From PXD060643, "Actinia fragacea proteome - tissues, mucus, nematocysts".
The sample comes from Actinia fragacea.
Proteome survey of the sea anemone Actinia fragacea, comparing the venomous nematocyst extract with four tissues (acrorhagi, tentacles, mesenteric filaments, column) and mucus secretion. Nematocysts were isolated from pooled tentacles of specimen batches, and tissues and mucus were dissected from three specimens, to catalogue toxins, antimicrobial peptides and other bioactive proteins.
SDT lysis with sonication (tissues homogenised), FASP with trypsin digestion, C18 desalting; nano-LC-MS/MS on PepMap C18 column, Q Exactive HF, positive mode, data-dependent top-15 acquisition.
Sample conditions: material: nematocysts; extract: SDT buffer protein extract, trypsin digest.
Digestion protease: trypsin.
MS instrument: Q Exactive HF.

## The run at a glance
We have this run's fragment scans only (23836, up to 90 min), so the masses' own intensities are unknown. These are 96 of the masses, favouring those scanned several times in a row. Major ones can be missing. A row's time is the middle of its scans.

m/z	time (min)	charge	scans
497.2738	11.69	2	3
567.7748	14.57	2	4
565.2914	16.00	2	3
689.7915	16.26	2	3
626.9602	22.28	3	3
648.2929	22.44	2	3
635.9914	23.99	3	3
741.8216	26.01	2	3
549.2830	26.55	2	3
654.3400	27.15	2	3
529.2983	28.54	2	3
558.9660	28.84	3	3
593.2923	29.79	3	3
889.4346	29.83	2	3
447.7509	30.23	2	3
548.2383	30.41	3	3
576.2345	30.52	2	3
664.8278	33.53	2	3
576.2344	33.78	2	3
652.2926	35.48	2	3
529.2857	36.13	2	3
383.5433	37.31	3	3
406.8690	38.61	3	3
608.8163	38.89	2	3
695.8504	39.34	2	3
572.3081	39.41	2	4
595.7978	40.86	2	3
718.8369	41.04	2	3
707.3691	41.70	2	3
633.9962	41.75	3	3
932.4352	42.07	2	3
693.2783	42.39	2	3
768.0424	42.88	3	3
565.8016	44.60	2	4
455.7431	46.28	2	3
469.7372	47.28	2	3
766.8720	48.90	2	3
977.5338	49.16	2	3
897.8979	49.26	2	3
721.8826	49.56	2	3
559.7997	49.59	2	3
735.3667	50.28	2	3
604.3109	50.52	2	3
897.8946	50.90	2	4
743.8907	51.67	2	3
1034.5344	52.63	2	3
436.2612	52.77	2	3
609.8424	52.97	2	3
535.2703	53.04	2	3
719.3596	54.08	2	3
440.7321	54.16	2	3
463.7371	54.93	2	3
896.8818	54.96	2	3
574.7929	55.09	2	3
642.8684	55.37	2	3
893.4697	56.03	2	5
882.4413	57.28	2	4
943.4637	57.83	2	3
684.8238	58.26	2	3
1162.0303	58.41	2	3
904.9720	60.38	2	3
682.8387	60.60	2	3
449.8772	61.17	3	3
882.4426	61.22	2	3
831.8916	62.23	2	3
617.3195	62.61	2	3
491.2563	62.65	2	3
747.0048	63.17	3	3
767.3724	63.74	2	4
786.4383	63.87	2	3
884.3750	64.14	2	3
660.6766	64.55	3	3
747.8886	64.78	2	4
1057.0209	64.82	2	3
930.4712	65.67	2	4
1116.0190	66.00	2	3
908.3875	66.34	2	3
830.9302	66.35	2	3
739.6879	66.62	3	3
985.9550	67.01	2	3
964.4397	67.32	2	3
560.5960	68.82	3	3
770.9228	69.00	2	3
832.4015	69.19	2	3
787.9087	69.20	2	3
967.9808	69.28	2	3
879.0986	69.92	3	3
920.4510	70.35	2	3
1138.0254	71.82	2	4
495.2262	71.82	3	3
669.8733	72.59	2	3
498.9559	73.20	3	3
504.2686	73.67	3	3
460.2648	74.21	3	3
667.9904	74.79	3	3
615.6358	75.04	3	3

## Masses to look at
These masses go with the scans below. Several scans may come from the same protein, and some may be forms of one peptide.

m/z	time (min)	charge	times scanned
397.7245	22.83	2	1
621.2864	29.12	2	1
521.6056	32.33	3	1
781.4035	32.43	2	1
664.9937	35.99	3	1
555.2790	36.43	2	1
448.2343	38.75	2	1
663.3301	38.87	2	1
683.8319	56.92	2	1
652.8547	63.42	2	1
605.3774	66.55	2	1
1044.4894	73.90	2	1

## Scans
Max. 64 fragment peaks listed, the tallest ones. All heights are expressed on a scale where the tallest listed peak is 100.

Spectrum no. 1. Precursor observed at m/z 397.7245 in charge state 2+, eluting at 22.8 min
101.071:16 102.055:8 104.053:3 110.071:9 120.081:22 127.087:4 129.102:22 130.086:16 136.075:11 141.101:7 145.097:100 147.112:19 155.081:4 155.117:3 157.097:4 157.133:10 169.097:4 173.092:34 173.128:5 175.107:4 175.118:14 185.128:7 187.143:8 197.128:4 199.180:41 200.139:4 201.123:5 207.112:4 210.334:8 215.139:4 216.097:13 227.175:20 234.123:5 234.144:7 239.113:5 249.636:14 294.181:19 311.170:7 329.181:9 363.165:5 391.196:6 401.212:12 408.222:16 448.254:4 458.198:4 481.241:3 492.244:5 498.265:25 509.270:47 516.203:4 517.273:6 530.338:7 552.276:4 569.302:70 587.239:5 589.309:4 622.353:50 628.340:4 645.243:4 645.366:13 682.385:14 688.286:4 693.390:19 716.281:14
Fragment annotation: 147.112 [y1 +K]; 294.181 [y2 +F]; 408.222 [y3 +N]; 509.270 [y4 +T]; 622.353 [y5 +I]; 693.390 [y6 +A]; 173.092 [b2 +TA]; 129.102 [y1-H2O]; 130.086 [y1-NH3]; 391.196 [y3-NH3]; 492.244 [y4-NH3]; 155.081 [b2-H2O]; 145.097 [a2]; 157.133 [internal-AI-CO]; 185.128 [internal-AI]; 187.143 [internal-IT-CO]; 197.128 [internal-IT-H2O]; 215.139 [internal-IT]; 216.097 [internal-TN]; 311.170 [internal-ITN-H2O]; 329.181 [internal-ITN]; 363.165 [internal-TNF]; 120.081 [imm F]
Best candidate: TAITNFK
P(correct): 99%
From: Glycine N-methyltransferase (LOC116294365, A0A6P8HN73, Actinia tenebrosa)

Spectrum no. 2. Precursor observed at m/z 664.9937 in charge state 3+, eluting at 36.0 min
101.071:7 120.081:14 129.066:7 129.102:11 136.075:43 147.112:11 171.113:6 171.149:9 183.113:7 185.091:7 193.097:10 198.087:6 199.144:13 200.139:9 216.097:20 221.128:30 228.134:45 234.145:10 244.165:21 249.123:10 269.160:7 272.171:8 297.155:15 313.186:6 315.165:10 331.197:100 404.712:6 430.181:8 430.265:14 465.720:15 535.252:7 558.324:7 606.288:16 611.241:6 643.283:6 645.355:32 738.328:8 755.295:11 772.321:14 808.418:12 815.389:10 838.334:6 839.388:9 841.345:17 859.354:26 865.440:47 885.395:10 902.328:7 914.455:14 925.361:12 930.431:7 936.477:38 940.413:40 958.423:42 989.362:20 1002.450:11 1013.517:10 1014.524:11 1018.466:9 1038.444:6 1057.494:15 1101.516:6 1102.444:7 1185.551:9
Fragment annotation: no ion series assigned
Best candidate: unidentified

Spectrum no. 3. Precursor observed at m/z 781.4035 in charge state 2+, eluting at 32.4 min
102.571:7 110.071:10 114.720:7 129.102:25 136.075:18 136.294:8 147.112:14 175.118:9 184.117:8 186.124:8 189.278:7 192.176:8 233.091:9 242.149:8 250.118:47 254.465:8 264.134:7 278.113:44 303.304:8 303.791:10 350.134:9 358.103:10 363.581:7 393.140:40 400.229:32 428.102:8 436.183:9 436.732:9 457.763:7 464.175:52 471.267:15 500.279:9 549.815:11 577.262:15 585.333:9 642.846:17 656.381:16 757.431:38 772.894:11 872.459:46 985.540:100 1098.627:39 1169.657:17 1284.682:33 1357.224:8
Fragment annotation: 175.118 [y1 +R]; 400.229 [y3 +PQ]; 471.267 [y4 +A]; 656.381 [y6 +GK]; 757.431 [y7 +T]; 872.459 [y8 +D]; 436.732 [y8++]; 985.540 [y9 +I]; 1098.627 [y10 +I]; 549.815 [y10++]; 1169.657 [y11 +A]; 585.333 [y11++]; 1284.682 [y12 +D]; 642.846 [y12++]; 278.113 [b2 +NY]; 393.140 [b3 +D]; 464.175 [b4 +A]; 577.262 [b5 +I]; 250.118 [a2]; 436.183 [a4]; 772.894 [parent-NH3++]; 186.124 [internal-GK]; 350.134 [internal-YDA]; 136.075 [imm Y]
Best candidate: NYDAIIDTGKAPQR
P(correct): 99%
From: Glycine N-methyltransferase (LOC116294365, A0A6P8HN73, Actinia tenebrosa)

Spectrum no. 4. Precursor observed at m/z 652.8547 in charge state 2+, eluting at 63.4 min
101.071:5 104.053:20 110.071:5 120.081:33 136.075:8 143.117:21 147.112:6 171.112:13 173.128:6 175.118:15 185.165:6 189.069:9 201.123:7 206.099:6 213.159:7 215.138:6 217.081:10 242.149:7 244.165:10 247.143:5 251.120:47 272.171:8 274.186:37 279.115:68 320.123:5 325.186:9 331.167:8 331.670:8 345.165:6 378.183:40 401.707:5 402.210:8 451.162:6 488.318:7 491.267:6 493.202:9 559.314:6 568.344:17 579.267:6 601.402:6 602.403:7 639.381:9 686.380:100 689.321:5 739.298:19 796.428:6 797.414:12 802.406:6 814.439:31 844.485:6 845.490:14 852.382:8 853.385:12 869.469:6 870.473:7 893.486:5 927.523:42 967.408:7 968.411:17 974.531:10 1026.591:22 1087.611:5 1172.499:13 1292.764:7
Fragment annotation: 175.118 [y1 +R]; 274.186 [y2 +V]; 686.380 [y6]; 814.439 [y7 +Q]; 927.523 [y8 +L]; 1026.591 [y9 +V]; 279.115 [b2 +MF]; 378.183 [b3 +V]; 491.267 [b4 +L]; 796.428 [y7-H2O]; 797.414 [y7-NH3]; 251.120 [a2]; 173.128 [internal-IS-CO]; 185.165 [internal-VL-CO]; 201.123 [internal-IS]; 213.159 [internal-VL]; 242.149 [internal-LQ]; 247.143 [internal-FV]; 101.071 [imm Q]; 104.053 [imm M]; 120.081 [imm F]
Best candidate: MFVLQPISDVR
P(correct): 99%
From: Prefoldin subunit 1-like (LOC116288564, A0A6P8H4F3, Actinia tenebrosa)

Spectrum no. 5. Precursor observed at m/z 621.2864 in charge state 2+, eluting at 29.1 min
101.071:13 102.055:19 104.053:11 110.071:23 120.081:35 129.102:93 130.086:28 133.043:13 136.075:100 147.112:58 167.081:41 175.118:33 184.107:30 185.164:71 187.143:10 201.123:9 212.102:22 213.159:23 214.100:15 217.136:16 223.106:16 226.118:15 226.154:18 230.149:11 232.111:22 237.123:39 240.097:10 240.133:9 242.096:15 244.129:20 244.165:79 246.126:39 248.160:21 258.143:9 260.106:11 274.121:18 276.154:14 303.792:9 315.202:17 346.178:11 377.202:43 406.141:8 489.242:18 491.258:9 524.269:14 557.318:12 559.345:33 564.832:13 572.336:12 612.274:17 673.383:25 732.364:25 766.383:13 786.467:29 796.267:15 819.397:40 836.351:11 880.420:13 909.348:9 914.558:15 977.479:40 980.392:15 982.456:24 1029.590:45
Fragment annotation: 147.112 [y1 +K]; 244.165 [y2 +P]; 315.202 [y3 +A]; 572.336 [y6 +GSL]; 732.364 [y7 +C[Carbamidomethyl]]; 819.397 [y8 +S]; 982.456 [y9 +Y]; 260.106 [b2 +QM]; 129.102 [y1-H2O]; 130.086 [y1-NH3]; 226.154 [y2-H2O]; 242.096 [b2-H2O]; 406.141 [b3-NH3]; 796.267 [b7-H2O]; 909.348 [b8-H2O]; 980.392 [b9-H2O]; 101.071 [a1]; 232.111 [a2]; 612.274 [parent-H2O++]; 240.133 [internal-GSL-H2O]; 258.143 [internal-GSL]; 104.053 [imm M]; 133.043 [imm C(cam)]; 136.075 [imm Y]
Best candidate: QMYSC[Carbamidomethyl]GSLAPK
P(correct): 99%
From: Uncharacterized protein LOC116295668 (LOC116295668, A0A6P8HVQ5, Actinia tenebrosa)

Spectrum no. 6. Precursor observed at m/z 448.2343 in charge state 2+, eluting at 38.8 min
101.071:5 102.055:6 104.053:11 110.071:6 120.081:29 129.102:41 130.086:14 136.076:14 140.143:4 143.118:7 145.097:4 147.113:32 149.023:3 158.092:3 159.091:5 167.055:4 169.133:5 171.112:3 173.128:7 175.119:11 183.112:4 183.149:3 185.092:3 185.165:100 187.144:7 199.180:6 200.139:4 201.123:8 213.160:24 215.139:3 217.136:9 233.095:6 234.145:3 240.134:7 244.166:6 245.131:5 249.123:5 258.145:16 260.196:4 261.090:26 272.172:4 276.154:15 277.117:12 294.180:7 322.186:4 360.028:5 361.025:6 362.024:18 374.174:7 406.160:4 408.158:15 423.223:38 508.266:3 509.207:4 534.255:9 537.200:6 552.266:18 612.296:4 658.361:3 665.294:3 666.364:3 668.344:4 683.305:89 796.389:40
Fragment annotation: 147.113 [y1 +K]; 276.154 [y2 +E]; 423.223 [y3 +F]; 552.266 [y4 +E]; 683.305 [y5 +M]; 796.389 [y6 +L]; 213.160 [b2 +VL]; 129.102 [y1-H2O]; 130.086 [y1-NH3]; 258.145 [y2-H2O]; 534.255 [y4-H2O]; 665.294 [y5-H2O]; 185.165 [a2]; 217.136 [internal-LM-CO]; 233.095 [internal-ME-CO]; 245.131 [internal-LM]; 249.123 [internal-EF-CO]; 261.090 [internal-ME]; 277.117 [internal-EF]; 374.174 [internal-LME]; 406.160 [internal-EFE]; 408.158 [internal-MEF]; 537.200 [internal-MEFE]; 102.055 [imm E]; 104.053 [imm M]; 120.081 [imm F]
Best candidate: VLMEFEK
P(correct): 99%
From: Short-chain collagen C4-like (LOC116298119, A0A6P8IAS2, Actinia tenebrosa)

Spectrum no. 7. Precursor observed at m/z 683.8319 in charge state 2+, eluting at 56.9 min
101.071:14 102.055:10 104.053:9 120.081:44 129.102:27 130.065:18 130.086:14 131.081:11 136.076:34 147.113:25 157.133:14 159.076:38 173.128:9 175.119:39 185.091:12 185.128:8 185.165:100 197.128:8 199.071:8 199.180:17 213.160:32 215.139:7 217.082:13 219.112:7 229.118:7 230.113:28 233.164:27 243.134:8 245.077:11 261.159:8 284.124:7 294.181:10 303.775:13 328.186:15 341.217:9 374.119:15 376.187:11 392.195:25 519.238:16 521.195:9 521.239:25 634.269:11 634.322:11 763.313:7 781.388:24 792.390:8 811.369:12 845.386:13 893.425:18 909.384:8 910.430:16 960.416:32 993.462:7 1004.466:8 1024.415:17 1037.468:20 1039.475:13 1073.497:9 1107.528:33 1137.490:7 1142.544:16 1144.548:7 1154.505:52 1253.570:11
Fragment annotation: 147.113 [y1 +K]; 392.195 [y3 +NM]; 521.239 [y4 +E]; 634.322 [y5 +L]; 781.388 [y6 +F]; 910.430 [y7 +E]; 1039.475 [y8 +E]; 1154.505 [y9 +D]; 1253.570 [y10 +V]; 213.160 [b2 +IV]; 328.186 [b3 +D]; 129.102 [y1-H2O]; 130.086 [y1-NH3]; 185.165 [a2]; 374.119 [internal-DEE]; 102.055 [imm E]; 104.053 [imm M]; 120.081 [imm F]
Best candidate: IVDEEFLENMK
P(correct): 99%
From: Uncharacterized protein LOC116295668 (LOC116295668, A0A6P8HVQ5, Actinia tenebrosa)

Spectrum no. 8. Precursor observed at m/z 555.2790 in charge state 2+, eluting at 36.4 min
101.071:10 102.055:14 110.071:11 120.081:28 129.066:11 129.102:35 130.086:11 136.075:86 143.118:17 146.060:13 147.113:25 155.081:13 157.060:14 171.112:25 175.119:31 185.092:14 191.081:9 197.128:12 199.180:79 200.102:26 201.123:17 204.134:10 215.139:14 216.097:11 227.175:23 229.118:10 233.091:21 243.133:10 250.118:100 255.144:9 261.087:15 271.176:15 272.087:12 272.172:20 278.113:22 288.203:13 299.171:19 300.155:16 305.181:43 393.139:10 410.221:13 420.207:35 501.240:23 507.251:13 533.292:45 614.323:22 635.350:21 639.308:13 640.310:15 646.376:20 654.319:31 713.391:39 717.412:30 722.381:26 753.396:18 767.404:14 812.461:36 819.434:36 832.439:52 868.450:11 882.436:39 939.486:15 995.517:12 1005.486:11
Compared with scan 3, this peptide measures about 452.25 Da lighter. Recurring here: that scan's b2 and b3. Moved by the same mass: that scan's y6 to 204.134 (y2 here), y7 to 305.181 (y3 here), y8 to 420.207 (y4 here), y9 to 533.292 (y5 here), y10 to 646.376 (y6 here).
Fragment annotation: 147.113 [y1 +K]; 204.134 [y2 +G]; 305.181 [y3 +T]; 420.207 [y4 +D]; 533.292 [y5 +I]; 646.376 [y6 +I]; 717.412 [y7 +A]; 832.439 [y8 +D]; 278.113 [b2 +NY]; 393.139 [b3 +D]; 129.102 [y1-H2O]; 130.086 [y1-NH3]; 261.087 [b2-NH3]; 250.118 [a2]; 300.155 [internal-DAI]; 136.075 [imm Y]
Best candidate: NYDAIIDTGK
P(correct): 99%
From: Glycine N-methyltransferase (LOC116294365, A0A6P8HN73, Actinia tenebrosa)
Probable second peptide in the scan: AGAVVVLPNDR, 2+, precursor 555.82. Ions: 129.066 [b2]; 175.119 [y1]; 200.102 [b3]; 299.171 [b4]; 501.240 [y4]; 614.323 [y5]; 713.391 [y6]; 812.461 [y7]

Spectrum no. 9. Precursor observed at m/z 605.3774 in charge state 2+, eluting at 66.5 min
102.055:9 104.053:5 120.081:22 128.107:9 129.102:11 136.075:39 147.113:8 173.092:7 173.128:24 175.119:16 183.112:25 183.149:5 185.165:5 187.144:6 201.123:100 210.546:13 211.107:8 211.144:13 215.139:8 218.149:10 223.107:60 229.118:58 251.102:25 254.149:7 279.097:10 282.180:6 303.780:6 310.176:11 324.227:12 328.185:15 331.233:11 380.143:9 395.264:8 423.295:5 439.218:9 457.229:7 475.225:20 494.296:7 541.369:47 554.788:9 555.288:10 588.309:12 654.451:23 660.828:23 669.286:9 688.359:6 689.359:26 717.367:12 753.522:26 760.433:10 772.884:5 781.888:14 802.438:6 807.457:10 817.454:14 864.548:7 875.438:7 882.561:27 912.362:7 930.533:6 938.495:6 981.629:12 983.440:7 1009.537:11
Fragment annotation: 147.113 [y1 +K]; 218.149 [y2 +A]; 331.233 [y3 +I]; 541.369 [y5 +PL]; 654.451 [y6 +L]; 753.522 [y7 +V]; 882.561 [y8 +E]; 981.629 [y9 +V]; 229.118 [b2 +EV]; 328.185 [b3 +V]; 457.229 [b4 +E]; 129.102 [y1-H2O]; 864.548 [y8-H2O]; 211.107 [b2-H2O]; 310.176 [b3-H2O]; 439.218 [b4-H2O]; 102.055 [a1]; 201.123 [a2]; 324.227 [internal-LPL]; 395.264 [internal-PLIA]; 423.295 [internal-VLPL]
Best candidate: EVVEVLPLIAK
P(correct): 99%
From: Uncharacterized protein LOC116295668 (LOC116295668, A0A6P8HVQ5, Actinia tenebrosa)

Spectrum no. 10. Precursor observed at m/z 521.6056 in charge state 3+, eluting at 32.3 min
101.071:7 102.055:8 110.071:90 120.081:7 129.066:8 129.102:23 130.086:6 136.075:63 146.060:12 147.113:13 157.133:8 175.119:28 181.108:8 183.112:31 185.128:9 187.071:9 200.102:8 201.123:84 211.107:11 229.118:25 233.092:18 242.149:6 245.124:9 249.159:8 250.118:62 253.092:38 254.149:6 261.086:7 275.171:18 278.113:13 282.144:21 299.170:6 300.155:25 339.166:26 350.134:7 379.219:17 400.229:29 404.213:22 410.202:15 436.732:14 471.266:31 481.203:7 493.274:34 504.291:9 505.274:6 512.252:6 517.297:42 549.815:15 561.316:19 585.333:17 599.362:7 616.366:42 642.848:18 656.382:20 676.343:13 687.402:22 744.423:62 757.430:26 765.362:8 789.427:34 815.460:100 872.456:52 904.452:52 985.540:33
Fragment annotation: 175.119 [y1 +R]; 400.229 [y3 +PQ]; 471.266 [y4 +A]; 599.362 [y5 +K]; 656.382 [y6 +G]; 757.430 [y7 +T]; 379.219 [y7++]; 872.456 [y8 +D]; 436.732 [y8++]; 985.540 [y9 +I]; 493.274 [y9++]; 549.815 [y10++ +I]; 585.333 [y11++ +A]; 642.848 [y12++ +D]; 278.113 [b2 +NY]; 261.086 [b2-NH3]; 250.118 [a2]; 300.155 [internal-DAI]; 350.134 [internal-YDA]; 101.071 [imm Q]; 136.075 [imm Y]
Best candidate: NYDAIIDTGKAPQR at M+1
P(correct): 99%
From: Glycine N-methyltransferase (LOC116294365, A0A6P8HN73, Actinia tenebrosa)

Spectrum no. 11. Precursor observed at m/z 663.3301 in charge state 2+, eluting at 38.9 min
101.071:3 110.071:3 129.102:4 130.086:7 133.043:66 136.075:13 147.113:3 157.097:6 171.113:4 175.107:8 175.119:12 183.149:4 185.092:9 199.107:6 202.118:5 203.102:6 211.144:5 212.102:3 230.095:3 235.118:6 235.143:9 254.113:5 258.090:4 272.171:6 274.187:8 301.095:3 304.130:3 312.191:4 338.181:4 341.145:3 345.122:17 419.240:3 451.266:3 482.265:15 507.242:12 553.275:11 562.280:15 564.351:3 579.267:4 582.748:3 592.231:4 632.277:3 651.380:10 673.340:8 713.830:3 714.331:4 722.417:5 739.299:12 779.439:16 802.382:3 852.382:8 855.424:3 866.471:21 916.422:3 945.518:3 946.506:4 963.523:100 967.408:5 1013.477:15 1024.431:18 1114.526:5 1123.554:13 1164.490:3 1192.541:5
Fragment annotation: 175.119 [y1 +R]; 338.181 [y2 +Y]; 451.266 [y3 +L]; 564.351 [y4 +L]; 651.380 [y5 +S]; 722.417 [y6 +A]; 779.439 [y7 +G]; 866.471 [y8 +S]; 963.523 [y9 +P]; 482.265 [y9++]; 1123.554 [y10 +C[Carbamidomethyl]]; 562.280 [y10++]; 203.102 [b2 +TT]; 945.518 [y9-H2O]; 553.275 [y10-H2O++]; 185.092 [b2-H2O]; 345.122 [b3-H2O]; 175.107 [a2]; 230.095 [internal-C[Carbamidomethyl]P-CO]; 258.090 [internal-C[Carbamidomethyl]P]; 133.043 [imm C(cam)]; 136.075 [imm Y]
Best candidate: TTC[Carbamidomethyl]PSGASLLYR
P(correct): 99%
From: Short-chain collagen C4-like (LOC116298119, A0A6P8IAS2, Actinia tenebrosa)

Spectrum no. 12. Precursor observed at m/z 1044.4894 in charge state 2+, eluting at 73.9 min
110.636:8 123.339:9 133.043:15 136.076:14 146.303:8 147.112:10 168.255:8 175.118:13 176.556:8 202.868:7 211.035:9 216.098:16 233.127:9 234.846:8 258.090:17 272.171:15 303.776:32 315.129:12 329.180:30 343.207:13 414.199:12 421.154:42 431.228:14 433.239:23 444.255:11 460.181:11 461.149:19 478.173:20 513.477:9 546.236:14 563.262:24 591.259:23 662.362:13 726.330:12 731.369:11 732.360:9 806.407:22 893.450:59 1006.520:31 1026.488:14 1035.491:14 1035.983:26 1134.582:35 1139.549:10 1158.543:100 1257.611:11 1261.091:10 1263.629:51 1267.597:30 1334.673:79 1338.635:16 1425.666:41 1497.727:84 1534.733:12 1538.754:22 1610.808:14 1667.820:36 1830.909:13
Fragment annotation: 175.118 [y1 +R]; 272.171 [y2 +P]; 343.207 [y3 +A]; 444.255 [y4 +T]; 662.362 [y6 +AF]; 806.407 [y8 +GS]; 893.450 [y9 +S]; 1006.520 [y10 +L]; 1134.582 [y11 +Q]; 1263.629 [y12 +E]; 1334.673 [y13 +A]; 1497.727 [y14 +Y]; 1610.808 [y15 +L]; 1667.820 [y16 +G]; 1830.909 [y17 +Y]; 258.090 [b2 +C[Carbamidomethyl]P]; 421.154 [b3 +Y]; 478.173 [b4 +G]; 591.259 [b5 +L]; 731.369 [y7-H2O]; 732.360 [y7-NH3]; 133.043 [a1]; 563.262 [a5]; 1035.491 [parent-H2O++]; 1035.983 [parent-NH3++]; 216.098 [internal-GSA]; 329.180 [internal-QLS]; 431.228 [internal-PYGL]; 136.076 [imm Y]
Best candidate: C[Carbamidomethyl]PYGLYAEQLSGSAFTAPR
P(correct): 90%
From: Homogentisate 1,2-dioxygenase (LOC116303950, A0A6P8IQS8, Actinia tenebrosa)

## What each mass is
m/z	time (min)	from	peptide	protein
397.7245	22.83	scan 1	TAITNFK	Glycine N-methyltransferase (A0A6P8HN73)
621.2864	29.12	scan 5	QMYSC[Carbamidomethyl]GSLAPK	Uncharacterized protein LOC116295668 (A0A6P8HVQ5)
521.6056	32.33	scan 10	NYDAIIDTGKAPQR at M+1	Glycine N-methyltransferase (A0A6P8HN73)
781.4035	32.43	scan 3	NYDAIIDTGKAPQR	Glycine N-methyltransferase (A0A6P8HN73)
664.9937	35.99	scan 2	unassigned	-
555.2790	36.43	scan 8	NYDAIIDTGK	Glycine N-methyltransferase (A0A6P8HN73)
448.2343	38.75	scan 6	VLMEFEK	Short-chain collagen C4-like (A0A6P8IAS2)
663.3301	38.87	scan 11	TTC[Carbamidomethyl]PSGASLLYR	Short-chain collagen C4-like (A0A6P8IAS2)
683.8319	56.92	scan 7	IVDEEFLENMK	Uncharacterized protein LOC116295668 (A0A6P8HVQ5)
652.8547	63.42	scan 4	MFVLQPISDVR	Prefoldin subunit 1-like (A0A6P8H4F3)
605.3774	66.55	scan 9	EVVEVLPLIAK	Uncharacterized protein LOC116295668 (A0A6P8HVQ5)
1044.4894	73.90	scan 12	C[Carbamidomethyl]PYGLYAEQLSGSAFTAPR	Homogentisate 1,2-dioxygenase (A0A6P8IQS8)

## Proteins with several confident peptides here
- Scans 1, 3, 8 and 10: 3 peptides of Glycine N-methyltransferase (LOC116294365, A0A6P8HN73, Actinia tenebrosa). These scans cover residues 158-164 and 179-192 of its 319 residues.
- Scans 5, 7 and 9: 3 peptides of Uncharacterized protein LOC116295668 (LOC116295668, A0A6P8HVQ5, Actinia tenebrosa). These scans cover residues 79-89, 526-536 and 577-587 of its 688 residues.
- Scans 6 and 11: 2 peptides of Short-chain collagen C4-like (LOC116298119, A0A6P8IAS2, Actinia tenebrosa). These scans cover residues 50-56 and 127-138 of its 297 residues.